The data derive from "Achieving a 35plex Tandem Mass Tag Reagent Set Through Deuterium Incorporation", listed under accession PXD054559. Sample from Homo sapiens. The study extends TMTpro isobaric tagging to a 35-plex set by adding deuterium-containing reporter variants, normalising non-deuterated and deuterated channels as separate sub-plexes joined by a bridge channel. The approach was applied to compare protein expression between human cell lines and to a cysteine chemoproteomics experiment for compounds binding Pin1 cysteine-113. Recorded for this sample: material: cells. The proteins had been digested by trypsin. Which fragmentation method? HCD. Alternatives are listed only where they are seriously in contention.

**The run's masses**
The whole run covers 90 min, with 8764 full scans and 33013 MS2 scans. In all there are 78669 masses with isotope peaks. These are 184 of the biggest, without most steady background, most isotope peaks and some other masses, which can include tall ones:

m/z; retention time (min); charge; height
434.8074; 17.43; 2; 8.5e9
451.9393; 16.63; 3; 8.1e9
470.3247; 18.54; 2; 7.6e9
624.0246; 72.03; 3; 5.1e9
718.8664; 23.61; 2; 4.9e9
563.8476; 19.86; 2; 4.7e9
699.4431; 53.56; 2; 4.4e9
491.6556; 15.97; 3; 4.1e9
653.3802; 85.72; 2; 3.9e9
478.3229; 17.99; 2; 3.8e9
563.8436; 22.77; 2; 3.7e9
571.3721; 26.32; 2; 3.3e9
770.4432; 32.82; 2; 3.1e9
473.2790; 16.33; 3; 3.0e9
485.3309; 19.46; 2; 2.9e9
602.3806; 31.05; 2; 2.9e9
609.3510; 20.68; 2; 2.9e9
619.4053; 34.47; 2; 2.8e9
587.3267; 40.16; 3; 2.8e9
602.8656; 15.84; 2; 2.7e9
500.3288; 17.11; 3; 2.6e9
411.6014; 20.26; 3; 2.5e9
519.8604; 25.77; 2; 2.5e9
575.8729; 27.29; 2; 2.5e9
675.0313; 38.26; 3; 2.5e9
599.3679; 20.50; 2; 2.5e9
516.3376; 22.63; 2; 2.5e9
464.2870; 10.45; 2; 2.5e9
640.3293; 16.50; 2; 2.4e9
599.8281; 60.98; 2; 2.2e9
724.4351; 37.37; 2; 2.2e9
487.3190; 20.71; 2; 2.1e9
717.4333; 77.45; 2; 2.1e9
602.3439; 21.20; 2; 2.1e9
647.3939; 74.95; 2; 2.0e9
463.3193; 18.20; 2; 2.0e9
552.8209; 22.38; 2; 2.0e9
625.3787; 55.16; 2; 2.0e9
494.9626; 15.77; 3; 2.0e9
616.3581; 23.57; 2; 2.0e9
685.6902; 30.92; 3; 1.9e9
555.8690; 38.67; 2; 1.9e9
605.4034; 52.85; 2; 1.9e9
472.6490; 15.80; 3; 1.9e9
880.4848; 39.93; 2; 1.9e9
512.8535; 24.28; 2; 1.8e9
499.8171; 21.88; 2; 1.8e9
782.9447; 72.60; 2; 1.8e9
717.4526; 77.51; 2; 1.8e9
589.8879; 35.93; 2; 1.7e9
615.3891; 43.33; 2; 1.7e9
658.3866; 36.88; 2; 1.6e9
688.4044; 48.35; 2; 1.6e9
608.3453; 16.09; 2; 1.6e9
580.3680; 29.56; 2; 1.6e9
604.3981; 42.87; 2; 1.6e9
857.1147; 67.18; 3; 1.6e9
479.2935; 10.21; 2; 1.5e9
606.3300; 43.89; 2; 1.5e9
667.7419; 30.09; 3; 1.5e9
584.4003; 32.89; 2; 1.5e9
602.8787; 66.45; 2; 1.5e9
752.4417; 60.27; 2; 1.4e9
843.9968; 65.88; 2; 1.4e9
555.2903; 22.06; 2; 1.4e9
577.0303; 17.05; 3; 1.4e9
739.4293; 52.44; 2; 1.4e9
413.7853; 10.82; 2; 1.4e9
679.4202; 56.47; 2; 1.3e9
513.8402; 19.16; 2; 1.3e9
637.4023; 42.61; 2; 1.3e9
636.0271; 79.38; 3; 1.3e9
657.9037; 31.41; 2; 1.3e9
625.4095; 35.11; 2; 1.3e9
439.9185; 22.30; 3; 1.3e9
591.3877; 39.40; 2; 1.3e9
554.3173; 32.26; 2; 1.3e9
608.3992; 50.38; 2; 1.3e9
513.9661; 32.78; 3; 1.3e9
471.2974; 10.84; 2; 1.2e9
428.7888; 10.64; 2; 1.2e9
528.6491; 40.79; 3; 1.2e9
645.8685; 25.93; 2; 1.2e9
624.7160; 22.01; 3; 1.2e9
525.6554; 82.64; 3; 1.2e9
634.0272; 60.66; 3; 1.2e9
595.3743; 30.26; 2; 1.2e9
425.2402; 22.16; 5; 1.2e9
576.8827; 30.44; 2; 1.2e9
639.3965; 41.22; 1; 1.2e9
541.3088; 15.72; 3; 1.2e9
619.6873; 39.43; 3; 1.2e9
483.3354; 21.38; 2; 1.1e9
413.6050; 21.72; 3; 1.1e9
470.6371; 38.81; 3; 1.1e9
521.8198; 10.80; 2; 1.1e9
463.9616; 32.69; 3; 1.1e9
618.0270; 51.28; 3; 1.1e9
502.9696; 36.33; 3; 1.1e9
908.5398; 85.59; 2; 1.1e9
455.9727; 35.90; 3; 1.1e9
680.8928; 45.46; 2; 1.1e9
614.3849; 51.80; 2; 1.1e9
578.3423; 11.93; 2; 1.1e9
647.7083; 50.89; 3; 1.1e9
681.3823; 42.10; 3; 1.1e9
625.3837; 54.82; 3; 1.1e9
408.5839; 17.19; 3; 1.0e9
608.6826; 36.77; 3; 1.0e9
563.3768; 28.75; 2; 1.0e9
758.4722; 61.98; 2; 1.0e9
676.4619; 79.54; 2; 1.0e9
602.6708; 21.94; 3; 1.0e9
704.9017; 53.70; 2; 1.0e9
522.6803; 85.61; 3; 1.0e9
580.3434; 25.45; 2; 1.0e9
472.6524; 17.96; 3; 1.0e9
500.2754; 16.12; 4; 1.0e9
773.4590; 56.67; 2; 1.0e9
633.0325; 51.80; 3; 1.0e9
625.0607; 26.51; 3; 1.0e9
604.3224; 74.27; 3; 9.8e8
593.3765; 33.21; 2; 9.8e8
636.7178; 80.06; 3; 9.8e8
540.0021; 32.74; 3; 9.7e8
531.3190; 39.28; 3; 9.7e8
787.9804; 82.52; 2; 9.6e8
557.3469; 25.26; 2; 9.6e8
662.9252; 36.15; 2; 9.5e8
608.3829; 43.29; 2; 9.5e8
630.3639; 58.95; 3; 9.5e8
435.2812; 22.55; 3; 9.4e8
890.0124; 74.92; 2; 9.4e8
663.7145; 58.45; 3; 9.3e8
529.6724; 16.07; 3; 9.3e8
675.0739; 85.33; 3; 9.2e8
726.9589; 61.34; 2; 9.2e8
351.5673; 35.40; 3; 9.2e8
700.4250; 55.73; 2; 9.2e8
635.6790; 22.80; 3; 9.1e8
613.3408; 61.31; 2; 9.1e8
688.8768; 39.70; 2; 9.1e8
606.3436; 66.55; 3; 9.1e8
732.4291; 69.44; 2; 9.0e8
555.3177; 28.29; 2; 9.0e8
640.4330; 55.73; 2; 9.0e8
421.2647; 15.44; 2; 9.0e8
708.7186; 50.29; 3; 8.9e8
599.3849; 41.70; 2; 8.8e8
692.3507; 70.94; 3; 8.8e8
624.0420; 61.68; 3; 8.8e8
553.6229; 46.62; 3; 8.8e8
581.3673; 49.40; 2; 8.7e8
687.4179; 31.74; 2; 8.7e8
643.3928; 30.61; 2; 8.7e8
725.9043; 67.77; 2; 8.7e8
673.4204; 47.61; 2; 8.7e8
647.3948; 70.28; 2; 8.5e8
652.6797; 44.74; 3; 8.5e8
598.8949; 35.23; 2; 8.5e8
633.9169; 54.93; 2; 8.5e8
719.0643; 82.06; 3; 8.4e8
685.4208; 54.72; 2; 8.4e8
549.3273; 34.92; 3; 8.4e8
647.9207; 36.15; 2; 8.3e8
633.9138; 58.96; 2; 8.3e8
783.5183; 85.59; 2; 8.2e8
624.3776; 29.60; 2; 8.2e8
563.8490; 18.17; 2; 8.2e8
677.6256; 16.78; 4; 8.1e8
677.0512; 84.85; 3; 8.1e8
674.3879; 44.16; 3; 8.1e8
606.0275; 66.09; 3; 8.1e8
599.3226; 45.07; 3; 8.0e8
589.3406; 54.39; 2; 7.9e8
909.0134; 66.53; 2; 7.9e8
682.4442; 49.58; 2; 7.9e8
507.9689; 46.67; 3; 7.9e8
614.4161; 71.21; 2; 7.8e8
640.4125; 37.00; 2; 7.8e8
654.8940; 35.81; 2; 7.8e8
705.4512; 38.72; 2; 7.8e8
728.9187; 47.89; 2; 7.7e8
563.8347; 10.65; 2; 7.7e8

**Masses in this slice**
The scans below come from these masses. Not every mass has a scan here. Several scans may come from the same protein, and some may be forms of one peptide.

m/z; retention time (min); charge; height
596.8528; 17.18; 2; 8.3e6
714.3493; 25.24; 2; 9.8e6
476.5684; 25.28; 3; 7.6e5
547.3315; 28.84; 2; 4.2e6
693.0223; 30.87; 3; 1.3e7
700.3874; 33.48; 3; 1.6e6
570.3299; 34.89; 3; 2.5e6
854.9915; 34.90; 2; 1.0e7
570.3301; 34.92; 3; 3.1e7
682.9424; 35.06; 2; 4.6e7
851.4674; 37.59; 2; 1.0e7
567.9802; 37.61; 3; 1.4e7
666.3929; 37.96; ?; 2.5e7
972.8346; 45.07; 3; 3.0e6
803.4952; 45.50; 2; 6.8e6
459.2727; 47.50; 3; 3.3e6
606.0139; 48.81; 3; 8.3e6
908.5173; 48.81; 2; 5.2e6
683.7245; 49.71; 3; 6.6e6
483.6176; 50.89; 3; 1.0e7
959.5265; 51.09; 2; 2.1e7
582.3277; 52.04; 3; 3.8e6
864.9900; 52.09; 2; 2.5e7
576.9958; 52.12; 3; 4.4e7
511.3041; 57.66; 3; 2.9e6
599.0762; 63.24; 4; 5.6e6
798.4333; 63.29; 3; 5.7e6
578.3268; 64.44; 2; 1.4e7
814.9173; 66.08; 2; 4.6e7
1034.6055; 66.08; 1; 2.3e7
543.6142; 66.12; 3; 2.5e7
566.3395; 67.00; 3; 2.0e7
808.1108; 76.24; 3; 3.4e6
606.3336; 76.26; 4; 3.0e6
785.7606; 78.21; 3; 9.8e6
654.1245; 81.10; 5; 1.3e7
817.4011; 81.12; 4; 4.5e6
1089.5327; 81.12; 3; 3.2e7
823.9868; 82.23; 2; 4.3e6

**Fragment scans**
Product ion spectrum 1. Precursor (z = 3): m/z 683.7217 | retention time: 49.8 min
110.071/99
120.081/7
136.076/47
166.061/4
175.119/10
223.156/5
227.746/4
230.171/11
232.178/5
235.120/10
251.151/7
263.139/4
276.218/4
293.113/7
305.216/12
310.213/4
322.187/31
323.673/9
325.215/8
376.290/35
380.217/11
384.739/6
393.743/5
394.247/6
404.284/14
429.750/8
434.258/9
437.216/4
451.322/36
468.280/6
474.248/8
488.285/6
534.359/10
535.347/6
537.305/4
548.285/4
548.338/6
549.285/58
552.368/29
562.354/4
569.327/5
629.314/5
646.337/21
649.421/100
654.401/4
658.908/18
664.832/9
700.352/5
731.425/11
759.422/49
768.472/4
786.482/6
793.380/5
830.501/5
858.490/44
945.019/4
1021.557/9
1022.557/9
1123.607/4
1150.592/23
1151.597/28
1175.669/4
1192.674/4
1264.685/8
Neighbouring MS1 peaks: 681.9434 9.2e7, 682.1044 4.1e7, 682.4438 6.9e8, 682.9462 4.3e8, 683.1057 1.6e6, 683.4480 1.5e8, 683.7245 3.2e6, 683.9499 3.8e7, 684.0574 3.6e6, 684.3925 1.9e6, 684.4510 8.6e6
Proposed peptides:
#1 [TMTpro]-EDPIVYEIHPTK[TMTpro] (0.99)
Protein: Hepatocyte growth factor receptor (MET, P08581)
Ion assignments:
mz,ion
110.07,immonium H
136.08,immonium Y
223.16,int IH-CO
235.12,int HP
251.15,int IH
263.14,int VY
293.11,int YE
305.22,tag ion
310.21,int PIV
325.22,y_3++
384.74,y_4-H2O++
393.74,y_4++
434.26,b_1+
451.32,y_1+
534.36,y_2-H2O+
535.35,y_2-NH3+
549.29,b_2+
552.37,y_2+
646.34,b_3+
649.42,y_3+
731.43,a_4+
759.42,b_4+
768.47,y_4-H2O+
786.48,y_4+
830.50,a_5+
858.49,b_5+
1021.56,b_6+
1022.56,b_6+ 13C
1150.59,b_7+
1151.60,b_7+ 13C

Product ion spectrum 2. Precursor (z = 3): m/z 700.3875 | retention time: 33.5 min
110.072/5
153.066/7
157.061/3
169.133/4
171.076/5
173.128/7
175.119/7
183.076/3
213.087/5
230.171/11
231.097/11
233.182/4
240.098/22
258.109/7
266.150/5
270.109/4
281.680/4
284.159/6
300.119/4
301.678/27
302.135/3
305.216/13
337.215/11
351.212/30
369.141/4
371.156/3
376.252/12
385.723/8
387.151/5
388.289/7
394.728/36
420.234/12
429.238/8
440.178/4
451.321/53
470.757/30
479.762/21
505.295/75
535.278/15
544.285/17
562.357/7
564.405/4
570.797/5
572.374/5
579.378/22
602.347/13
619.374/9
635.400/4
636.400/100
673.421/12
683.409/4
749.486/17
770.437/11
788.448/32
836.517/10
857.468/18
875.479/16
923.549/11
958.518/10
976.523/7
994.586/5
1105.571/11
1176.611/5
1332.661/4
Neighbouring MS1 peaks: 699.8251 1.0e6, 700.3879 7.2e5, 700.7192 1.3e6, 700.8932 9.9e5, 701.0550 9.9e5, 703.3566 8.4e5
Proposed peptides:
#1 [TMTpro]-AEPVSSTEASSLGQK[TMTpro] (0.99)
Protein: G protein-regulated inducer of neurite outgrowth 1 (GPRIN1, Q7Z2K8)
Ion assignments:
mz,ion
213.09,int TE-H2O
231.10,int TE
266.15,int PVS-H2O
281.68,y_2-NH3++
284.16,int PVS
302.14,int TEA
305.22,tag ion
376.25,b_1+
451.32,y_1+
505.30,b_2+
562.36,y_2-NH3+
579.38,y_2+
602.35,b_3+
619.37,y_3-NH3+
636.40,y_3+
683.41,b_4-H2O+
749.49,y_4+
770.44,b_5-H2O+
788.45,b_5+
836.52,y_5+
857.47,b_6-H2O+
875.48,b_6+
923.55,y_6+
958.52,b_7-H2O+
976.52,b_7+
994.59,y_7+
1105.57,b_8+
1176.61,b_9+
1332.66,b_11-H2O+

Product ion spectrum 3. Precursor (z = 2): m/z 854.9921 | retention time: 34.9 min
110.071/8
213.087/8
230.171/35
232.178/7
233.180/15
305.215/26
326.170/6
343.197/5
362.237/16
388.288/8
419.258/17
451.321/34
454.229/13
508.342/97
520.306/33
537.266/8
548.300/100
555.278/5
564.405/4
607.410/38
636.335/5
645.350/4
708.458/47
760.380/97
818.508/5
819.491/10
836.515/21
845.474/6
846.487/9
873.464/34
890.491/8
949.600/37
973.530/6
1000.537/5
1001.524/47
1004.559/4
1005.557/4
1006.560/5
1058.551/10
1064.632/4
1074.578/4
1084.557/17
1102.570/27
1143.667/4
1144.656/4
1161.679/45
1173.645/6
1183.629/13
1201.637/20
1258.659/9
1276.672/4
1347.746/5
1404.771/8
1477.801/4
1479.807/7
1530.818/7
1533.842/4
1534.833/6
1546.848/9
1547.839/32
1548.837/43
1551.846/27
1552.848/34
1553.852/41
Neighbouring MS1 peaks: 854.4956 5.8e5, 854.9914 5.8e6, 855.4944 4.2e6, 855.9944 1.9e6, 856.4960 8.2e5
Proposed peptides:
#1 [TMTpro]-GGEPDLQTVGK[TMTpro] (0.99)
Protein: Nucleolar GTP-binding protein 2 (GNL2, Q13823)
Ion assignments:
mz,ion
213.09,int PD
305.22,tag ion
326.17,int PDL
343.20,int LQT
362.24,b_1+
419.26,b_2+
451.32,y_1+
454.23,int PDLQ
508.34,y_2+
520.31,a_3+
548.30,b_3+
555.28,int PDLQT
607.41,y_3+
645.35,b_4+
708.46,y_4+
760.38,b_5+
818.51,y_5-H2O+
819.49,y_5-NH3+
836.52,y_5+
845.47,a_6+
873.46,b_6+
949.60,y_6+
973.53,a_7+
1001.52,b_7+
1064.63,y_7+
1074.58,a_8+
1084.56,b_8-H2O+
1102.57,b_8+
1143.67,y_8-H2O+
1144.66,y_8-NH3+
1161.68,y_8+
1173.65,a_9+
1183.63,b_9-H2O+
1201.64,b_9+
1258.66,b_10+
1347.75,y_10+

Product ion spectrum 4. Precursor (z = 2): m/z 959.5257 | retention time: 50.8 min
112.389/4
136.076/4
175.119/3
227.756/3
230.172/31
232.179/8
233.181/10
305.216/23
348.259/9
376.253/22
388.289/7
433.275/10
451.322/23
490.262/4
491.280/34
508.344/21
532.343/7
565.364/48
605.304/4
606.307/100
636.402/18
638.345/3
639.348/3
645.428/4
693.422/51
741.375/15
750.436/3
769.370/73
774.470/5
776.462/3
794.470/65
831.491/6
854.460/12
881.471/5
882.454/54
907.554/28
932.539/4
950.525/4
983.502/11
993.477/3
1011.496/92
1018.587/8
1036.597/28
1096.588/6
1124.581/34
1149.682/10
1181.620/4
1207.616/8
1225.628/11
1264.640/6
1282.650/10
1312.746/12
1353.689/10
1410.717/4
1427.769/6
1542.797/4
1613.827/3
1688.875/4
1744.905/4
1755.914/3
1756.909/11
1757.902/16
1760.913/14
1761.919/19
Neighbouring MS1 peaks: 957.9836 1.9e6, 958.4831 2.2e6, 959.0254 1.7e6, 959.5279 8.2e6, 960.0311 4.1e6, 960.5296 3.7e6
Proposed peptides:
#1 [TMTpro]-ADDYIEITGAGGK[TMTpro] (0.99)
Protein: Deoxynucleoside triphosphate triphosphohydrolase SAMHD1 (SAMHD1, Q9Y3Z3)
Ion assignments:
mz,ion
136.08,immonium Y
305.22,tag ion
348.26,a_1+
376.25,b_1+
451.32,y_1+
491.28,b_2+
508.34,y_2+
565.36,y_3+
606.31,b_3+
636.40,y_4+
693.42,y_5+
741.38,a_4+
769.37,b_4+
776.46,y_6-H2O+
794.47,y_6+
854.46,a_5+
882.45,b_5+
907.55,y_7+
950.53,prec-H2O++
983.50,a_6+
1011.50,b_6+
1018.59,y_8-H2O+
1036.60,y_8+
1096.59,a_7+
1124.58,b_7+
1149.68,y_9+
1207.62,b_8-H2O+
1225.63,b_8+
1264.64,b_9-H2O+
1282.65,b_9+
1312.75,y_10+
1353.69,b_10+
1410.72,b_11+
1427.77,y_11+
1542.80,y_12+

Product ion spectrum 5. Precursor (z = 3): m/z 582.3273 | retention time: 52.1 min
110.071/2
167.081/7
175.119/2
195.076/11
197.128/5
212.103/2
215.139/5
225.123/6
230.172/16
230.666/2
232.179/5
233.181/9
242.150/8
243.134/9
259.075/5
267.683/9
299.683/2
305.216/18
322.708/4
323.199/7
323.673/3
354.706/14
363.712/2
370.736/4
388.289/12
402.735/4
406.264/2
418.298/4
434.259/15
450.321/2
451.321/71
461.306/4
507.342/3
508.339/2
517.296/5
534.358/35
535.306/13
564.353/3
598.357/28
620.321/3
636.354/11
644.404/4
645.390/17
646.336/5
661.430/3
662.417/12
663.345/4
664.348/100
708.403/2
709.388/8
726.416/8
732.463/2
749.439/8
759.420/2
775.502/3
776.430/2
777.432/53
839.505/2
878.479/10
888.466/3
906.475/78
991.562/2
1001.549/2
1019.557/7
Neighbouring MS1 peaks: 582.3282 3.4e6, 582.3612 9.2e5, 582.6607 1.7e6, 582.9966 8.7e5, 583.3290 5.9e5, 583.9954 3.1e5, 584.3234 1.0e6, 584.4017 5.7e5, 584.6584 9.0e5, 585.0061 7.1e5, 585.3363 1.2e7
Proposed peptides:
#1 [TMTpro]-ETELELQM[Oxidation]K[TMTpro] (0.99)
Protein: WD repeat-containing protein 75 (WDR75, Q8IWA0)
Ion assignments:
mz,ion
215.14,int EL-CO
225.12,int EL-H2O
242.15,int LQ
243.13,int EL
267.68,y_2-CH4SO++
299.68,y_2++
305.22,tag ion
363.71,y_3++
406.26,a_1+
434.26,b_1+
451.32,y_1+
517.30,b_2-H2O+
534.36,y_2-CH4SO+
535.31,b_2+
598.36,y_2+
636.35,a_3+
646.34,b_3-H2O+
662.42,y_3-CH4SO+
664.35,b_3+
708.40,y_3-H2O+
709.39,y_3-NH3+
726.42,y_3+
749.44,a_4+
759.42,b_4-H2O+
775.50,y_4-CH4SO+
777.43,b_4+
839.51,y_4+
878.48,a_5+
888.47,b_5-H2O+
906.48,b_5+
991.56,a_6+
1001.55,b_6-H2O+
1019.56,b_6+

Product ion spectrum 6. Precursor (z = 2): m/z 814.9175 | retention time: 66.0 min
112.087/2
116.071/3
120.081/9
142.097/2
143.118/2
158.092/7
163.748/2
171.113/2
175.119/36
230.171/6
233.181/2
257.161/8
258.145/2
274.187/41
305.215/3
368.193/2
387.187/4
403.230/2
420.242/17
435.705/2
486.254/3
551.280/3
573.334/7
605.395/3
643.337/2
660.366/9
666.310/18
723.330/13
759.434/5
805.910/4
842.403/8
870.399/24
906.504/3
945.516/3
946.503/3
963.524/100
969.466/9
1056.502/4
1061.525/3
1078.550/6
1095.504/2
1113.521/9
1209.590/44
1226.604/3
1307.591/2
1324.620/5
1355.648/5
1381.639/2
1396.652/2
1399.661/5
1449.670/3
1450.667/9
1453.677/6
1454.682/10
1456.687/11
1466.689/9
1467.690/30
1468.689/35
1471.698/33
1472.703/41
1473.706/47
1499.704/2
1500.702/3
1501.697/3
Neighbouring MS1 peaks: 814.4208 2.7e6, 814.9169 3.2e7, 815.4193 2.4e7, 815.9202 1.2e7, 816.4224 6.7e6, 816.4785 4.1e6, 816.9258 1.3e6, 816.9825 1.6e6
Proposed peptides:
#1 [TMTpro]-DMDGFVSGLEVR (0.99)
Protein: Epidermal growth factor receptor substrate 15 (EPS15, P42566)
Ion assignments:
mz,ion
112.09,immonium R-NH3
120.08,immonium F
143.12,int GL-CO
158.09,y_1-NH3+
171.11,int GL
175.12,y_1+
257.16,y_2-NH3+
258.15,int SGL
274.19,y_2+
305.22,tag ion
387.19,int SGLE
403.23,y_3+
420.24,b_1+
551.28,b_2+
573.33,y_5+
643.34,y_6-NH3+
660.37,y_6+
666.31,b_3+
723.33,b_4+
759.43,y_7+
805.91,prec-H2O++
842.40,a_5+
870.40,b_5+
906.50,y_8+
945.52,y_9-H2O+
946.50,y_9-NH3+
963.52,y_9+
969.47,b_6+
1056.50,b_7+
1061.53,y_10-NH3+
1078.55,y_10+
1095.50,b_8-H2O+
1113.52,b_8+
1209.59,y_11+
1226.60,b_9+
1355.65,b_10+

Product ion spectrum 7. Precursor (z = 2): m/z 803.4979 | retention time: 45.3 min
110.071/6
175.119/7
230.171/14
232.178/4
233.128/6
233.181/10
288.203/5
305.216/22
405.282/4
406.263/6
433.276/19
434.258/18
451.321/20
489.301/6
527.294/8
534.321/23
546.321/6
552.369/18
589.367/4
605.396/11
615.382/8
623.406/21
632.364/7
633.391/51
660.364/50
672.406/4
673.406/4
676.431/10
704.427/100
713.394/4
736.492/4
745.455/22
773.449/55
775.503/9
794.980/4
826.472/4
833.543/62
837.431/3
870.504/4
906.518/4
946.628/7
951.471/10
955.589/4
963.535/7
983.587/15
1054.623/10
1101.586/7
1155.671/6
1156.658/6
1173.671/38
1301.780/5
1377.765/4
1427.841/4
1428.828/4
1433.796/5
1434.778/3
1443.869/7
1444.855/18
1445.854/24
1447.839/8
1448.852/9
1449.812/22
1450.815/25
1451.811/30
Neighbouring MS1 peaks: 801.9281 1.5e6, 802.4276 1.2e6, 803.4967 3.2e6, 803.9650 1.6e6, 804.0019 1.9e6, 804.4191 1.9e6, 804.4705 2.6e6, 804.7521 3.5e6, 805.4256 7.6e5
Proposed peptides:
#1 [TMTpro]-PSGNLPLATK[TMTpro] (0.99)
Protein: NAD-dependent protein deacylase sirtuin-6 (SIRT6, Q8N6T7)
Ion assignments:
mz,ion
305.22,tag ion
451.32,y_1+
489.30,b_2+
546.32,b_3+
552.37,y_2+
605.40,y_3-H2O+
623.41,y_3+
660.36,b_4+
736.49,y_4+
745.46,a_5+
773.45,b_5+
794.98,prec-NH3++
833.54,y_5+
870.50,b_6+
946.63,y_6+
955.59,a_7+
983.59,b_7+
1054.62,b_8+
1155.67,b_9+

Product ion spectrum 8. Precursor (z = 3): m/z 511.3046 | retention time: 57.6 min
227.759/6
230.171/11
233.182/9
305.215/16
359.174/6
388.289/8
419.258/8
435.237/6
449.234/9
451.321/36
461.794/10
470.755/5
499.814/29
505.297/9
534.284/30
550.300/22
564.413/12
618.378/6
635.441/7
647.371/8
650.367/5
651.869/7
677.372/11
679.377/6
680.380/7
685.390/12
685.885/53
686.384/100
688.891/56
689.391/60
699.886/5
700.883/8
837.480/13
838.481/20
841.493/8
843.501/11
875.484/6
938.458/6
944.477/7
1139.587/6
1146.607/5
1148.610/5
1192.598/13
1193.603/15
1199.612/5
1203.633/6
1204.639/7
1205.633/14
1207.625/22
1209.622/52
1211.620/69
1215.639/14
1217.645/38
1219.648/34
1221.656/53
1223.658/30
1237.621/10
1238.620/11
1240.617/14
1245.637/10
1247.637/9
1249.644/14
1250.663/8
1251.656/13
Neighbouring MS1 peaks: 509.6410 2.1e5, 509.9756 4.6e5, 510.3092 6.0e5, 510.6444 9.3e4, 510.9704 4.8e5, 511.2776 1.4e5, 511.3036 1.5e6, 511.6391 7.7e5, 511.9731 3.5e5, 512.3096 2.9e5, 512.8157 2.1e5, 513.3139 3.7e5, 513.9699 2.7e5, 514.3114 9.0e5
Proposed peptides:
#1 [TMTpro]-NDLVEALK[TMTpro] + a sodium ion in place of a proton (+21.982 Da) (site open) (0.40)
#2 something unlisted (0.60)
Protein: F-actin-capping protein subunit beta (CAPZB, P47756), if the peptide is right
Ion assignments:
mz,ion
305.22,tag ion
419.26,b_1+
451.32,y_1+
499.81,y_6++
505.30,prec-H2O+++
534.28,b_2+
635.44,y_3+
647.37,b_3+

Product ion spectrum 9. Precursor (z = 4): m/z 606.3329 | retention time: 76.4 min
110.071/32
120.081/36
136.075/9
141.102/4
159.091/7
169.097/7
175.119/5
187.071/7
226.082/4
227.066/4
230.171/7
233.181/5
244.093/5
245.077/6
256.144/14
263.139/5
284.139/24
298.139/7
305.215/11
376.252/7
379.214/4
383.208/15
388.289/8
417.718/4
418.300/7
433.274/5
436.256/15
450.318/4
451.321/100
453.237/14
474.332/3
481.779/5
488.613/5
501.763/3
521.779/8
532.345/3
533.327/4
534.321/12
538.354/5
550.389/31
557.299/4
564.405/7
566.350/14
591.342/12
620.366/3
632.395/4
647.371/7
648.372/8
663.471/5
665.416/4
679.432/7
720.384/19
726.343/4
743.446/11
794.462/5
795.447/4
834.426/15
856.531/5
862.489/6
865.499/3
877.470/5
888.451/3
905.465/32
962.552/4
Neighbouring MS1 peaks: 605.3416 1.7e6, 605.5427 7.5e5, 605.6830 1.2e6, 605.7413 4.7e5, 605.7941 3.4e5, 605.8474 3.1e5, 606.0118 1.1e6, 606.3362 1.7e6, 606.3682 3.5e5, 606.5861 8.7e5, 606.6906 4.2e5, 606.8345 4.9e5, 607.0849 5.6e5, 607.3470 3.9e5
Proposed peptides:
#1 [TMTpro]-AGTGENAPWVVEDELVK[TMTpro] (0.99)
Protein: Tyrosine-protein kinase BAZ1B (BAZ1B, Q9UIG0)
Ion assignments:
mz,ion
159.09,immonium W
305.22,tag ion
376.25,b_1+
383.21,int PWV
433.27,b_2+
451.32,y_1+
534.32,b_3+
550.39,y_2+
591.34,b_4+
663.47,y_3+
720.38,b_5+
726.34,int PWVVED
834.43,b_6+
877.47,a_7+
905.47,b_7+

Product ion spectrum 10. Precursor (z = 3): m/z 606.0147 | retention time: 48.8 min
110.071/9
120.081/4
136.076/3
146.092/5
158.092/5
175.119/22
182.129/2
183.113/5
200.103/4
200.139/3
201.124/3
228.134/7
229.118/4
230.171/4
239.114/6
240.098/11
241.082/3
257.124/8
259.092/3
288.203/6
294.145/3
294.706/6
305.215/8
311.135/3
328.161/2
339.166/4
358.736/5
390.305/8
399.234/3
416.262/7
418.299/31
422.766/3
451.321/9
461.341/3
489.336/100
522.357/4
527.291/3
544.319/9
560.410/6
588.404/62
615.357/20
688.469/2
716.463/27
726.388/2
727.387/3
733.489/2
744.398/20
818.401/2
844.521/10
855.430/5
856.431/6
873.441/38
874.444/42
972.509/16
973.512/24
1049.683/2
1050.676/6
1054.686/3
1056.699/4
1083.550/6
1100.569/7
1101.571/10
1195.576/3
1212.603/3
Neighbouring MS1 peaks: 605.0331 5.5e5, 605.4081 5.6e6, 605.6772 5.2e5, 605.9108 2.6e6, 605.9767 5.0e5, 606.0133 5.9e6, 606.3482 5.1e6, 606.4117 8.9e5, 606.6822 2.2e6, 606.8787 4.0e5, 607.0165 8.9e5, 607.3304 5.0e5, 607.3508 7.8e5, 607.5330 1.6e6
Proposed peptides:
#1 [TMTpro]-LAVQQVEEAQQLR (0.99)
Protein: Golgi integral membrane protein 4 (GOLIM4, O00461)
Ion assignments:
mz,ion
158.09,y_1-NH3+
175.12,y_1+
200.10,int AQ
200.14,int VQ-CO
201.12,int VE-CO
228.13,int VQ
229.12,int VE
241.08,int EE-H2O
257.12,int QQ
259.09,int EE
288.20,y_2+
305.22,tag ion
328.16,int AQQ
390.31,a_1+
399.23,y_3-NH3+
416.26,y_3+
418.30,b_1+
461.34,a_2+
489.34,b_2+
527.29,y_4-NH3+
544.32,y_4+
560.41,a_3+
588.40,b_3+
615.36,y_5+
688.47,a_4+
716.46,b_4+
726.39,y_6-H2O+
744.40,y_6+
844.52,b_5+
855.43,y_7-H2O+
873.44,y_7+
874.44,y_7+ 13C
972.51,y_8+
1083.55,y_9-NH3+
1100.57,y_9+

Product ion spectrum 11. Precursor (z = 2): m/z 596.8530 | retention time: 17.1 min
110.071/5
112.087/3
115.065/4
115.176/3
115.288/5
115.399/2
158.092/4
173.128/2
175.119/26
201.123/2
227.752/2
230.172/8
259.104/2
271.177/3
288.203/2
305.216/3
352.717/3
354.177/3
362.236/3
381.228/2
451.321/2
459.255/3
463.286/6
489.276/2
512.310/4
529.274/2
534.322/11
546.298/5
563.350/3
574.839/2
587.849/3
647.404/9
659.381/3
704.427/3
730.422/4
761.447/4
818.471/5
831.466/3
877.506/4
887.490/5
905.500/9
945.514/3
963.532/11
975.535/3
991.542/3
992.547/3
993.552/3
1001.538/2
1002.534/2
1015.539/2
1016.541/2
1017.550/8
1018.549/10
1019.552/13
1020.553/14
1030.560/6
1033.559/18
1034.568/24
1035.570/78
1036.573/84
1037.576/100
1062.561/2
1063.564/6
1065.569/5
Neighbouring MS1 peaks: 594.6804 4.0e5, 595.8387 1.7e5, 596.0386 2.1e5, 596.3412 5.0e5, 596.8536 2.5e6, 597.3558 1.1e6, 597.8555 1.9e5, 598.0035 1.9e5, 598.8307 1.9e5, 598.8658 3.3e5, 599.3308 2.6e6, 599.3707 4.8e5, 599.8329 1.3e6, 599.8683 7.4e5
Proposed peptides:
#1 [TMTpro]-GTALGGGSIR (0.99)
Protein: WAS/WASL-interacting protein family member 1 (WIPF1, O43516)
Ion assignments:
mz,ion
112.09,immonium R-NH3
158.09,y_1-NH3+
175.12,y_1+
271.18,y_2-NH3+
288.20,y_2+
305.22,tag ion
362.24,b_1+
463.29,b_2+
489.28,y_5+
529.27,y_6-NH3+
534.32,b_3+
546.30,y_6+
587.85,prec-H2O++
647.40,b_4+
659.38,y_7+
704.43,b_5+
730.42,y_8+
761.45,b_6+
818.47,b_7+
831.47,y_9+
877.51,a_8+
887.49,b_8-H2O+
905.50,b_8+

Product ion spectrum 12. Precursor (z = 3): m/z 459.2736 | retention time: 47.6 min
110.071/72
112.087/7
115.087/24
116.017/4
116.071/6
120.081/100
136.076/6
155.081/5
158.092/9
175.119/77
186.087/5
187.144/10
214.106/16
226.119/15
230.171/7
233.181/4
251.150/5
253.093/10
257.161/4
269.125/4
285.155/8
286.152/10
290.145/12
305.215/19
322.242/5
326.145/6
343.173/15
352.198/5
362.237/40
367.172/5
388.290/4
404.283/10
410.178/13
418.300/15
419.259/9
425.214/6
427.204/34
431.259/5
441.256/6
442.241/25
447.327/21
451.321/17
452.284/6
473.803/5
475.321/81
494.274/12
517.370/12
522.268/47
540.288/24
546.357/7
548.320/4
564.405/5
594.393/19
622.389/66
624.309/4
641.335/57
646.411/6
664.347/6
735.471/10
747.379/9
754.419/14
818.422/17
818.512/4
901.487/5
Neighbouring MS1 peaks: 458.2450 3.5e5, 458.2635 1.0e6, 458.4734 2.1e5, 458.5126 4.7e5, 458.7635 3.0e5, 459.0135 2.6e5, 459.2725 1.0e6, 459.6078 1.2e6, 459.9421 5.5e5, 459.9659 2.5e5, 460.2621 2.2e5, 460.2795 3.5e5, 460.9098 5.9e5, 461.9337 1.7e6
Proposed peptides:
#1 [TMTpro]-GLFITIHDR (0.99)
Protein: NADP-dependent malic enzyme (ME1, P48163)
Ion assignments:
mz,ion
110.07,immonium H
112.09,immonium R-NH3
120.08,immonium F
158.09,y_1-NH3+
175.12,y_1+
214.11,y_3++
251.15,int IH
253.09,int HD
290.15,y_2+
305.22,tag ion
352.20,int TIH
362.24,b_1+
410.18,y_3-NH3+
427.20,y_3+
442.24,y_7-H2O++
447.33,a_2+
475.32,b_2+
540.29,y_4+
594.39,a_3+
622.39,b_3+
624.31,y_5-NH3+
641.34,y_5+
735.47,b_4+
754.42,y_6+
818.51,b_5-H2O+
901.49,y_7+

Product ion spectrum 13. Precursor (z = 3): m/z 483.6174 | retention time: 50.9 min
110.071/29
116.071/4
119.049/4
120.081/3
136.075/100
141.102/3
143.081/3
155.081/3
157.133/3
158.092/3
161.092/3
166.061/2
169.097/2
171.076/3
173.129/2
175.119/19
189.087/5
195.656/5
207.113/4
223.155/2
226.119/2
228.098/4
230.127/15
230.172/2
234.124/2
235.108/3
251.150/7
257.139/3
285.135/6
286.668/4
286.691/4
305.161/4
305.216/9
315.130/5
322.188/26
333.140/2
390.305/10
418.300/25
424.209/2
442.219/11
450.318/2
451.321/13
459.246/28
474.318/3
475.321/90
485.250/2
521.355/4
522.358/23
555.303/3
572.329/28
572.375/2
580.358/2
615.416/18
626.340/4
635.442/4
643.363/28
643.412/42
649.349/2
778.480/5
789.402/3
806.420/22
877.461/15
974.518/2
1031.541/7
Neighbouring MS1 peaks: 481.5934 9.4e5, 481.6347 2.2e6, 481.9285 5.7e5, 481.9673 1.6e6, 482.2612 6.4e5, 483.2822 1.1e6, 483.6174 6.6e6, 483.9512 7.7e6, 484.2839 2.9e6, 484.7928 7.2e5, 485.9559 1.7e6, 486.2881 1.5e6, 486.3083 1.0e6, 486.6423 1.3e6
Proposed peptides:
#1 [TMTpro]-IGPAYALHFR (0.99)
Protein: Band 4.1-like protein 4B (EPB41L4B, Q9H329)
Ion assignments:
mz,ion
110.07,immonium H
120.08,immonium F
136.08,immonium Y
141.10,int PA-CO
155.08,int GP
158.09,y_1-NH3+
169.10,int PA
175.12,y_1+
207.11,int AY-CO
223.16,int LH-CO
226.12,int GPA
230.13,y_3++
235.11,int AY
251.15,int LH
257.14,int HF-CO
285.14,int HF
286.67,y_4++
305.16,y_2-NH3+
305.22,tag ion
322.19,y_2+
390.31,a_1+
418.30,b_1+
442.22,y_3-NH3+
459.25,y_3+
475.32,b_2+
485.25,int YALH
555.30,y_4-NH3+
572.33,y_4+
572.38,b_3+
615.42,a_4+
626.34,y_5-NH3+
643.36,y_5+
643.41,b_4+
789.40,y_6-NH3+
877.46,y_7+
974.52,y_8+
1031.54,y_9+

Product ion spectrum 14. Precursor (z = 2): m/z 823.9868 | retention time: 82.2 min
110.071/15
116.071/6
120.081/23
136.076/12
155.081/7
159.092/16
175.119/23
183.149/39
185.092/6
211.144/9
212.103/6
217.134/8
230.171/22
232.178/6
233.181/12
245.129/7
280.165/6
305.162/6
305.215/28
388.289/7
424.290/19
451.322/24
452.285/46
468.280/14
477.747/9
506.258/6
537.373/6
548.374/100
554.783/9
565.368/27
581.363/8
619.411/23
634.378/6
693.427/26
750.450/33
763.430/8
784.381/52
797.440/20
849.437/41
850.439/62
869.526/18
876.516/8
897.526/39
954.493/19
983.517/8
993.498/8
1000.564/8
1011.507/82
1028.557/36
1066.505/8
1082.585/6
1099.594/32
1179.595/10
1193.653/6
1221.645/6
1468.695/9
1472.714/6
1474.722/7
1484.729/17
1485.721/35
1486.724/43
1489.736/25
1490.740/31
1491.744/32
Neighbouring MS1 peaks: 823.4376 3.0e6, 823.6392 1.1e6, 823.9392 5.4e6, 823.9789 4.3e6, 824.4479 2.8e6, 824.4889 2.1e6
Proposed peptides:
#1 [TMTpro]-FLQGFMAPK[TMTpro] (0.99)
Protein: Tyrosine-protein kinase BAZ1B (BAZ1B, Q9UIG0)
Ion assignments:
mz,ion
120.08,immonium F
305.22,tag ion
424.29,a_1+
451.32,y_1+
452.29,b_1+
537.37,a_2+
548.37,y_2+
565.37,b_2+
619.41,y_3+
693.43,b_3+
750.45,b_4+
869.53,a_5+
897.53,b_5+
1000.56,a_6+
1028.56,b_6+
1099.59,b_7+

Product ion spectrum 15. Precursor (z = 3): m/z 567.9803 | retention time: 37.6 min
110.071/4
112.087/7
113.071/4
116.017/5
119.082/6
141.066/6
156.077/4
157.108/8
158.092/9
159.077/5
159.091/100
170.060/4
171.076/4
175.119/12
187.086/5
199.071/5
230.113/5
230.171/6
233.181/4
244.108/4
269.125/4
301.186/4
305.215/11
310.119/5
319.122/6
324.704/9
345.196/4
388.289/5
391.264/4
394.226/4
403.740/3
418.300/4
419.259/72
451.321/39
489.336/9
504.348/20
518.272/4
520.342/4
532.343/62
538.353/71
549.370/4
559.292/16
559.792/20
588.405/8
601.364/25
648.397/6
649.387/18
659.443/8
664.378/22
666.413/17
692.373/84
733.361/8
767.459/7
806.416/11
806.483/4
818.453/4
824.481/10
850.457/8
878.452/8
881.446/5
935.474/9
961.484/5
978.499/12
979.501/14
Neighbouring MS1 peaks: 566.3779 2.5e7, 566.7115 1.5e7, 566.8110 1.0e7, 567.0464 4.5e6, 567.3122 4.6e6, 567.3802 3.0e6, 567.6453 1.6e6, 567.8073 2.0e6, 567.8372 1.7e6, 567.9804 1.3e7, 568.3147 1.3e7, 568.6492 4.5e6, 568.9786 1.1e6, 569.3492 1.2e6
Proposed peptides:
#1 [TMTpro]-NIC[Carbamidomethyl]WGTQSK[TMTpro] (0.99)
Protein: Large ribosomal subunit protein mL65 (MRPS30, Q9NP92)
Ion assignments:
mz,ion
141.07,int GT-H2O
159.08,int GT
159.09,immonium W
230.11,int TQ
244.11,int WG
305.22,tag ion
324.70,y_3-H2O++
391.26,a_1+
403.74,y_5-H2O++
419.26,b_1+
451.32,y_1+
504.35,a_2+
520.34,y_2-H2O+
532.34,b_2+
538.35,y_2+
648.40,y_3-H2O+
649.39,y_3-NH3+
664.38,a_3+
666.41,y_3+
692.37,b_3+
767.46,y_4+
824.48,y_5+
850.46,a_4+
878.45,b_4+
935.47,b_5+

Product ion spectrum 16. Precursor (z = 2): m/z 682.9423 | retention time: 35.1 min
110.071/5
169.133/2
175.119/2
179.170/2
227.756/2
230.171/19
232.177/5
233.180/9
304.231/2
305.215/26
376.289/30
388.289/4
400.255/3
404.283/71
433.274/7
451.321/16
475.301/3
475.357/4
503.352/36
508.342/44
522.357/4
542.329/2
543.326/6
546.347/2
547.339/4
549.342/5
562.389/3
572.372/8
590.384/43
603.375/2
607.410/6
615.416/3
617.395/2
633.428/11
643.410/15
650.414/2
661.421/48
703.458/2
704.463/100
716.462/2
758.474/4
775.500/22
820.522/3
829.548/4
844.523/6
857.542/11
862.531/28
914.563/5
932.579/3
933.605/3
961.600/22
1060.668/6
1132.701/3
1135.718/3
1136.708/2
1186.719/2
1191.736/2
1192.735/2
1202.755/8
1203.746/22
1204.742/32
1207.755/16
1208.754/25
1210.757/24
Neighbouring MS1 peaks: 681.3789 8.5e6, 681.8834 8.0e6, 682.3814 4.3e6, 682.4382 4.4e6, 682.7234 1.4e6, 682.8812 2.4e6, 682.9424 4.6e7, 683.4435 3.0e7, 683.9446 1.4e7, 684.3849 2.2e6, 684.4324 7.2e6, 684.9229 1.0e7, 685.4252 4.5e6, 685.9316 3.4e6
Proposed peptides:
#1 [TMTpro]-VVSAPVGK[TMTpro] (0.99)
Protein: Origin recognition complex subunit 2 (ORC2, Q13416)
Ion assignments:
mz,ion
305.22,tag ion
376.29,a_1+
404.28,b_1+
451.32,y_1+
475.36,a_2+
503.35,b_2+
508.34,y_2+
562.39,a_3+
572.37,b_3-H2O+
590.38,b_3+
607.41,y_3+
633.43,a_4+
643.41,b_4-H2O+
661.42,b_4+
704.46,y_4+
758.47,b_5+
775.50,y_5+
829.55,a_6+
844.52,y_6-H2O+
857.54,b_6+
862.53,y_6+
914.56,b_7+
961.60,y_7+

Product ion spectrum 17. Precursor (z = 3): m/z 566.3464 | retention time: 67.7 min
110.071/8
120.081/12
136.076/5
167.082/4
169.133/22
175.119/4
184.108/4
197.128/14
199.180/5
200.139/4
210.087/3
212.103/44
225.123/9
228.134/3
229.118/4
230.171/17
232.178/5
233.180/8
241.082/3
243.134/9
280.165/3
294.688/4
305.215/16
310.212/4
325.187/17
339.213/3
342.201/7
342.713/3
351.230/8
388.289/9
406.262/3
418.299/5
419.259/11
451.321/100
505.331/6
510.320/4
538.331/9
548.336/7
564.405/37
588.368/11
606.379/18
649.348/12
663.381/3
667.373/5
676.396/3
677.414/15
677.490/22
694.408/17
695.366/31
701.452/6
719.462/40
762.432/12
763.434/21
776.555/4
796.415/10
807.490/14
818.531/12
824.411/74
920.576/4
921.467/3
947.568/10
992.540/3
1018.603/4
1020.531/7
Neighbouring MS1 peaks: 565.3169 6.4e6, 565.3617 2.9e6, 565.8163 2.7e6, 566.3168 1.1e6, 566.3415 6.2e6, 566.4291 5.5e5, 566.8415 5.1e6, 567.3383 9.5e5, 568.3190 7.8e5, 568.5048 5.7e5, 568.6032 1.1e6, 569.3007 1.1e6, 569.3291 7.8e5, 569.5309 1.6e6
Proposed peptides:
#1 [TMTpro]-GGFEEPVLLK[TMTpro] (0.99)
Protein: Deoxynucleoside triphosphate triphosphohydrolase SAMHD1 (SAMHD1, Q9Y3Z3)
Ion assignments:
mz,ion
120.08,immonium F
305.22,tag ion
310.21,int PVL
419.26,b_2+
451.32,y_1+
538.33,a_3+
564.41,y_2+
667.37,a_4+
677.49,y_3+
695.37,b_4+
776.56,y_4+
796.42,a_5+
824.41,b_5+
921.47,b_6+
992.54,a_7+
1020.53,b_7+

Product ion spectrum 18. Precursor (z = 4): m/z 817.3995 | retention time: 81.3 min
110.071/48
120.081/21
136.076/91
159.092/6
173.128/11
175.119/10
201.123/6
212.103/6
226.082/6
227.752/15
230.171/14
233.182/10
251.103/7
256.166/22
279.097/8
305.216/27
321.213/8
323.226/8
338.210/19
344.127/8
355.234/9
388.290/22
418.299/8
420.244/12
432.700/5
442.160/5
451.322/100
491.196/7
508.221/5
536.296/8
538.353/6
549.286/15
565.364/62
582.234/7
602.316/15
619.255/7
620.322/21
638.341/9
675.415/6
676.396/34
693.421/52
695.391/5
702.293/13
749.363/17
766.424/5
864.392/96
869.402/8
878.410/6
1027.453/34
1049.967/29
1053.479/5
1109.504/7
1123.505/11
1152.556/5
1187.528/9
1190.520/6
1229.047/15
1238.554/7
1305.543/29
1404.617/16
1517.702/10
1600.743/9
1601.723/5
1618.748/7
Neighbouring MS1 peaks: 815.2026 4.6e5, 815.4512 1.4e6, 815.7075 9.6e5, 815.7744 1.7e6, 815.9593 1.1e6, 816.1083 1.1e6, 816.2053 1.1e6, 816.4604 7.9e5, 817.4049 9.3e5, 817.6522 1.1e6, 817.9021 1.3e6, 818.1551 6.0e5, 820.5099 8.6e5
Proposed peptides:
#1 [TMTpro]-DEAEDYYDVITHPMDFQTVQNK[TMTpro] (0.99)
Protein: Tyrosine-protein kinase BAZ1B (BAZ1B, Q9UIG0)
Ion assignments:
mz,ion
110.07,immonium H
120.08,immonium F
136.08,immonium Y
173.13,int TV-CO
201.12,int TV
251.10,int DY-CO
279.10,int DY
305.22,tag ion
344.13,int PMD
420.24,b_1+
442.16,int DYY
451.32,y_1+
491.20,int PMDF
549.29,b_2+
565.36,y_2+
602.32,b_3-H2O+
619.26,int PMDFQ
620.32,b_3+
675.42,y_3-H2O+
676.40,y_3-NH3+
693.42,y_3+
749.36,b_4+
864.39,b_5+
869.40,b_12-H2O++
878.41,b_12++
1027.45,b_6+
1049.97,b_15++
1123.51,b_16++
1187.53,b_17++
1190.52,b_7+
1229.05,b_18-H2O++
1305.54,b_8+
1404.62,b_9+
1517.70,b_10+
1600.74,b_11-H2O+
1618.75,b_11+

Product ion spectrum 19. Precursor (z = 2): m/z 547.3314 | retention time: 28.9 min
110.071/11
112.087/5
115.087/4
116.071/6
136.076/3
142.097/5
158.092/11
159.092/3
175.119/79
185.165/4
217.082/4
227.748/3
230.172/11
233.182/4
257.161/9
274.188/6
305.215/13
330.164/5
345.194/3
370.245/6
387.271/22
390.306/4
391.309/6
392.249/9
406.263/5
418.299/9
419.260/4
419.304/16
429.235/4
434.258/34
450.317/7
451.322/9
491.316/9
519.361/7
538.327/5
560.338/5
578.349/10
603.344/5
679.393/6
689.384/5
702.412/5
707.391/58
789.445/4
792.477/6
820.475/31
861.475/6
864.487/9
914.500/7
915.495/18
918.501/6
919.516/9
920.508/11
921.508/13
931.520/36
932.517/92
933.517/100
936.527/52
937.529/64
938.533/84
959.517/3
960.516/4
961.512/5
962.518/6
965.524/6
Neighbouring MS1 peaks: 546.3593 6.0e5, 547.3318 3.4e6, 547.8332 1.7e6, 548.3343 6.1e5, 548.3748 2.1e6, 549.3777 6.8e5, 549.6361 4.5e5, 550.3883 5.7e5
Proposed peptides:
#1 [TMTpro]-SVSELVR (0.99)
Protein: Tyrosine-protein kinase BAZ1B (BAZ1B, Q9UIG0)
Ion assignments:
mz,ion
112.09,immonium R-NH3
158.09,y_1-NH3+
175.12,y_1+
257.16,y_2-NH3+
274.19,y_2+
305.22,tag ion
330.16,int SEL
370.25,y_3-NH3+
387.27,y_3+
392.25,b_1+
429.24,int VSEL
491.32,b_2+
538.33,prec-H2O++
560.34,b_3-H2O+
578.35,b_3+
603.34,y_5+
679.39,a_4+
689.38,b_4-H2O+
702.41,y_6+
707.39,b_4+
792.48,a_5+
820.48,b_5+

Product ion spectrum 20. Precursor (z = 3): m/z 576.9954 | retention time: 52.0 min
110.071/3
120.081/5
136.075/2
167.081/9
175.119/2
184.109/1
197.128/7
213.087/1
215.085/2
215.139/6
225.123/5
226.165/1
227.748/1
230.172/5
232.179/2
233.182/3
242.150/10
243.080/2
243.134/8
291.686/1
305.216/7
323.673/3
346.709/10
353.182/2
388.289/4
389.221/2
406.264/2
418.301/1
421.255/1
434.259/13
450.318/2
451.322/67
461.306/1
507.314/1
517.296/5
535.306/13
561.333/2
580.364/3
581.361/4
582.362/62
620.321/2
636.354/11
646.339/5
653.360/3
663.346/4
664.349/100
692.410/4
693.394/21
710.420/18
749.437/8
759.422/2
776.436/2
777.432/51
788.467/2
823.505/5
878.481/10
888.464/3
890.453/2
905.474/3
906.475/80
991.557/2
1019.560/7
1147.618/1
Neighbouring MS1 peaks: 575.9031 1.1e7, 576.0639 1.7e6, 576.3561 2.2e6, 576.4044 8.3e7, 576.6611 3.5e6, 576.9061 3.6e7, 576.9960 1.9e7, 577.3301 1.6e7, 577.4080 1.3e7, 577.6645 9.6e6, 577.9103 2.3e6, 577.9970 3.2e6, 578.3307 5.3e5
Against scan 5, the neutral mass is about 16.00 Da lighter. Shared peaks include scan 5's b_1+, b_2+, b_3+, b_4+, b_5+, b_6+ and y_1+. Moved by the same mass, divided by the ion's charge: scan 5's y_2+ to 582.36, y_2++ to 291.69, y_3+ to 710.42, y_4+ to 823.51.
Proposed peptides:
#1 [TMTpro]-ETELELQMK[TMTpro] (0.99)
Protein: WD repeat-containing protein 75 (WDR75, Q8IWA0)
Ion assignments:
mz,ion
215.14,int EL-CO
225.12,int EL-H2O
226.17,y_1++
242.15,int LQ
243.13,int EL
291.69,y_2++
305.22,tag ion
406.26,a_1+
434.26,b_1+
451.32,y_1+
507.31,a_2+
517.30,b_2-H2O+
535.31,b_2+
582.36,y_2+
636.35,a_3+
646.34,b_3-H2O+
664.35,b_3+
692.41,y_3-H2O+
693.39,y_3-NH3+
710.42,y_3+
749.44,a_4+
759.42,b_4-H2O+
777.43,b_4+
823.51,y_4+
878.48,a_5+
888.46,b_5-H2O+
906.48,b_5+
1019.56,b_6+
1147.62,b_7+

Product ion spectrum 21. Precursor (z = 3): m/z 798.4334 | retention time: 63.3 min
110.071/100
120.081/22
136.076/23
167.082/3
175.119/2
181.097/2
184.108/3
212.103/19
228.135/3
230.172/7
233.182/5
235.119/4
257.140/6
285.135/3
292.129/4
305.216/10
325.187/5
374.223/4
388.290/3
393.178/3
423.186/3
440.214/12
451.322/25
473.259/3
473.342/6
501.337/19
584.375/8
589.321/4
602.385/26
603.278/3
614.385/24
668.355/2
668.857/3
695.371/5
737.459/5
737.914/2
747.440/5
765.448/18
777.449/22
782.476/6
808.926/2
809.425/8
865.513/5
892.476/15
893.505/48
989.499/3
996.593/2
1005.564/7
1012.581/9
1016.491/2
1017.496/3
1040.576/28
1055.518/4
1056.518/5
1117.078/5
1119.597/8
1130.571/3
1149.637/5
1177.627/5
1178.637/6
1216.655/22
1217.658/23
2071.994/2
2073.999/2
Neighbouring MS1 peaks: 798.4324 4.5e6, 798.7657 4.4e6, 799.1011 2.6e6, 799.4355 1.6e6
Proposed peptides:
#1 [TMTpro]-PVTYQFHPNLDYYK[TMTpro] (0.99)
Protein: TBC1 domain family member 5 (TBC1D5, Q92609)
Ion assignments:
mz,ion
110.07,immonium H
120.08,immonium F
136.08,immonium Y
184.11,int PN-CO
212.10,int PN
228.14,int NL
235.12,int HP
257.14,int FH-CO
285.14,int FH
292.13,int YQ
305.22,tag ion
325.19,int PNL
393.18,int TYQ
440.21,int PNLD
451.32,y_1+
473.34,a_2+
501.34,b_2+
584.38,b_3-H2O+
589.32,b_7++
602.39,b_3+
603.28,int PNLDY
614.39,y_2+
668.36,y_8-H2O++
668.86,y_8-H2O++ 13C
747.44,b_4-H2O+
765.45,b_4+
777.45,y_3+
808.93,b_11++
865.51,a_5+
892.48,y_4+
893.51,b_5+
1005.56,y_5+
1012.58,a_6+
1040.58,b_6+
1119.60,y_6+
1149.64,a_7+
1177.63,b_7+
1178.64,b_7+ 13C
1216.66,y_7+
1217.66,y_7+ 13C

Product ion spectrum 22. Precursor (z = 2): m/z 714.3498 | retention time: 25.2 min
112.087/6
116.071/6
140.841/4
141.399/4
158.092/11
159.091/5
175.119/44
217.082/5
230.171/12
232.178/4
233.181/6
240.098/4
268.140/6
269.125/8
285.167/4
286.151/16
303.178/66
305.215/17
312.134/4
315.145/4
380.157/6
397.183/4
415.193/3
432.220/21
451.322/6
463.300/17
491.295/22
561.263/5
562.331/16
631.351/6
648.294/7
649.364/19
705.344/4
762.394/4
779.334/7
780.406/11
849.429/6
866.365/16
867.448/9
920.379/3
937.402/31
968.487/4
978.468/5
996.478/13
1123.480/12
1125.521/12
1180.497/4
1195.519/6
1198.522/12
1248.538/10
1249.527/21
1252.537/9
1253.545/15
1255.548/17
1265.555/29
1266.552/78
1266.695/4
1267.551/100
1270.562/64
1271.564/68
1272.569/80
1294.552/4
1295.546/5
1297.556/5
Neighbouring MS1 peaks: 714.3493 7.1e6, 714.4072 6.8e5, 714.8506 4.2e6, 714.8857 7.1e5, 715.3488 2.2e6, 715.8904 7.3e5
Proposed peptides:
#1 [TMTpro]-WASMSEEQR (0.99)
Protein: Tyrosine-protein kinase BAZ1B (BAZ1B, Q9UIG0)
Ion assignments:
mz,ion
112.09,immonium R-NH3
158.09,y_1-NH3+
159.09,immonium W
175.12,y_1+
285.17,y_2-H2O+
286.15,y_2-NH3+
303.18,y_2+
305.22,tag ion
415.19,y_3-NH3+
432.22,y_3+
463.30,a_1+
491.30,b_1+
561.26,y_4+
562.33,b_2+
631.35,b_3-H2O+
648.29,y_5+
649.36,b_3+
705.34,prec-H2O++
762.39,b_4-H2O+
779.33,y_6+
780.41,b_4+
849.43,b_5-H2O+
866.37,y_7+
920.38,y_8-NH3+
937.40,y_8+
968.49,a_6+
978.47,b_6-H2O+
996.48,b_6+
1125.52,b_7+

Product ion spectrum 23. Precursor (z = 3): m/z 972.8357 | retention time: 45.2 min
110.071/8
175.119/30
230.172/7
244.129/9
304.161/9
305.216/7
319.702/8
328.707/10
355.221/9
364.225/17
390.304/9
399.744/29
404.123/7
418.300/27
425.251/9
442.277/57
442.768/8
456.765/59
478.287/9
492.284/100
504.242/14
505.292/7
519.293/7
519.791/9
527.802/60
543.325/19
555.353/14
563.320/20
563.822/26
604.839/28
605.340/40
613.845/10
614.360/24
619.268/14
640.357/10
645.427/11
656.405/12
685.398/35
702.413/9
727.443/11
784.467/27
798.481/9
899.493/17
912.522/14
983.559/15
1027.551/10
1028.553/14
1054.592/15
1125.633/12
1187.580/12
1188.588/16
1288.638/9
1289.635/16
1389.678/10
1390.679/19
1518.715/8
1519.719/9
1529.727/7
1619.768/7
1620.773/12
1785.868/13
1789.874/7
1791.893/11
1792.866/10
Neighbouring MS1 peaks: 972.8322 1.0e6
Proposed peptides:
#1 [TMTpro]-LHTAANAAATATETTC[Carbamidomethyl]QDVAATPVAR (0.99)
Protein: Large ribosomal subunit protein mL65 (MRPS30, Q9NP92)
Ion assignments:
mz,ion
110.07,immonium H
175.12,y_1+
244.13,int TAA
305.22,tag ion
319.70,b_3-H2O++
328.71,b_3++
355.22,b_4-H2O++
364.23,b_4++
390.30,a_1+
399.74,b_5++
404.12,int C[Carbamidomethyl]QD
418.30,b_1+
425.25,y_4-NH3+
442.28,y_4+
456.77,b_6++
492.28,b_7++
519.29,b_8-NH3++
519.79,b_8-NH3++ 13C
527.80,b_8++
543.33,y_5+
555.35,b_2+
563.32,b_9++
563.82,b_9++ 13C
604.84,b_10-H2O++
605.34,b_10-H2O++ 13C
613.85,b_10++
614.36,y_6+
640.36,b_11-H2O++
656.41,b_3+
685.40,y_7+
727.44,b_4+
784.47,y_8+
798.48,b_5+
899.49,y_9+
912.52,b_6+
983.56,b_7+
1027.55,y_10+
1054.59,b_8+
1125.63,b_9+
1187.58,y_11+
1188.59,y_11+ 13C
1288.64,y_12+
1389.68,y_13+
1518.72,y_14+
1519.72,y_14+ 13C
1619.77,y_15+
1620.77,y_15+ 13C

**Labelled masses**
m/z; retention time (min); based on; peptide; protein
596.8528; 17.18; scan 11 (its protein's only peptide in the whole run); [TMTpro]-GTALGGGSIR; WIPF1 (rests on one peptide)
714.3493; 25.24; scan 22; [TMTpro]-WASMSEEQR; BAZ1B
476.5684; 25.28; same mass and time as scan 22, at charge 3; [TMTpro]-WASMSEEQR; BAZ1B
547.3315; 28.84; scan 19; [TMTpro]-SVSELVR; BAZ1B
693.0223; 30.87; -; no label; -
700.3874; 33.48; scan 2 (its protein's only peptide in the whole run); [TMTpro]-AEPVSSTEASSLGQK[TMTpro]; GPRIN1 (rests on one peptide)
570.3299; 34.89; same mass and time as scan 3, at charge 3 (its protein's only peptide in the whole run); [TMTpro]-GGEPDLQTVGK[TMTpro]; GNL2 (rests on one peptide)
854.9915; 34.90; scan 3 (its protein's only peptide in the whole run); [TMTpro]-GGEPDLQTVGK[TMTpro]; GNL2 (rests on one peptide)
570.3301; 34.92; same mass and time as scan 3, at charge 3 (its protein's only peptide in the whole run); [TMTpro]-GGEPDLQTVGK[TMTpro]; GNL2 (rests on one peptide)
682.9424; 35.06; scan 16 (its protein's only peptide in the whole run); [TMTpro]-VVSAPVGK[TMTpro]; ORC2 (rests on one peptide)
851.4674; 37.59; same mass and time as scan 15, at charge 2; [TMTpro]-NIC[Carbamidomethyl]WGTQSK[TMTpro]; MRPS30
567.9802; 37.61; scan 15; [TMTpro]-NIC[Carbamidomethyl]WGTQSK[TMTpro]; MRPS30
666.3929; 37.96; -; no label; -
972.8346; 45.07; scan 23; [TMTpro]-LHTAANAAATATETTC[Carbamidomethyl]QDVAATPVAR; MRPS30
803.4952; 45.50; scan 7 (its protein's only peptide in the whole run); [TMTpro]-PSGNLPLATK[TMTpro]; SIRT6 (rests on one peptide)
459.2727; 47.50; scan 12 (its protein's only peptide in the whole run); [TMTpro]-GLFITIHDR; ME1 (rests on one peptide)
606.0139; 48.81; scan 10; [TMTpro]-LAVQQVEEAQQLR; GOLIM4
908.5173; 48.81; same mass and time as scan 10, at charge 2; [TMTpro]-LAVQQVEEAQQLR; GOLIM4
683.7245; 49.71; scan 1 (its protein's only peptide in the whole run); [TMTpro]-EDPIVYEIHPTK[TMTpro]; MET (rests on one peptide)
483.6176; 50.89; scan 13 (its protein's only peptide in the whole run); [TMTpro]-IGPAYALHFR; EPB41L4B (rests on one peptide)
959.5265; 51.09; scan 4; [TMTpro]-ADDYIEITGAGGK[TMTpro]; SAMHD1
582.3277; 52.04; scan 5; [TMTpro]-ETELELQM[Oxidation]K[TMTpro]; WDR75
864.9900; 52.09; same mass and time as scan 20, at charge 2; [TMTpro]-ETELELQMK[TMTpro]; WDR75
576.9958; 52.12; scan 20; [TMTpro]-ETELELQMK[TMTpro]; WDR75
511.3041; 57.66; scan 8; [TMTpro]-NDLVEALK[TMTpro] + a sodium ion in place of a proton (+21.982 Da) (site open) (only a guess); CAPZB, if the peptide is right
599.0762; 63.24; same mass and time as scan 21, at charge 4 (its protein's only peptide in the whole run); [TMTpro]-PVTYQFHPNLDYYK[TMTpro]; TBC1D5 (rests on one peptide)
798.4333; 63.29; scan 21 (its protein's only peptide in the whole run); [TMTpro]-PVTYQFHPNLDYYK[TMTpro]; TBC1D5 (rests on one peptide)
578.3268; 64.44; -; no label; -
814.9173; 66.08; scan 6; [TMTpro]-DMDGFVSGLEVR; EPS15
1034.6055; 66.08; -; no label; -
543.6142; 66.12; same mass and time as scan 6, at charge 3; [TMTpro]-DMDGFVSGLEVR; EPS15
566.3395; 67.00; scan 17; [TMTpro]-GGFEEPVLLK[TMTpro]; SAMHD1
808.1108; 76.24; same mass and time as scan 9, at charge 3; [TMTpro]-AGTGENAPWVVEDELVK[TMTpro]; BAZ1B
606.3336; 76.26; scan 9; [TMTpro]-AGTGENAPWVVEDELVK[TMTpro]; BAZ1B
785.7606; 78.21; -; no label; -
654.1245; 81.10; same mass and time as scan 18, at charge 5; [TMTpro]-DEAEDYYDVITHPMDFQTVQNK[TMTpro]; BAZ1B
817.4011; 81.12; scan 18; [TMTpro]-DEAEDYYDVITHPMDFQTVQNK[TMTpro]; BAZ1B
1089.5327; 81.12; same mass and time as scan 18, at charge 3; [TMTpro]-DEAEDYYDVITHPMDFQTVQNK[TMTpro]; BAZ1B
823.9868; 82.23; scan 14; [TMTpro]-FLQGFMAPK[TMTpro]; BAZ1B

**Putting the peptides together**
- Scans 4 and 17: 2 peptides of Deoxynucleoside triphosphate triphosphohydrolase SAMHD1 (SAMHD1, Q9Y3Z3). These scans cover residues 57-66 and 393-405 of its 626 residues.
- Scans 9, 14, 18, 19 and 22: 5 peptides of Tyrosine-protein kinase BAZ1B (BAZ1B, Q9UIG0). These scans cover residues 264-280, 535-543, 687-693, 1108-1116 and 1371-1392 of its 1483 residues.
- Scans 15 and 23: 2 peptides of Large ribosomal subunit protein mL65 (MRPS30, Q9NP92). These scans cover residues 18-43 and 391-399 of its 439 residues.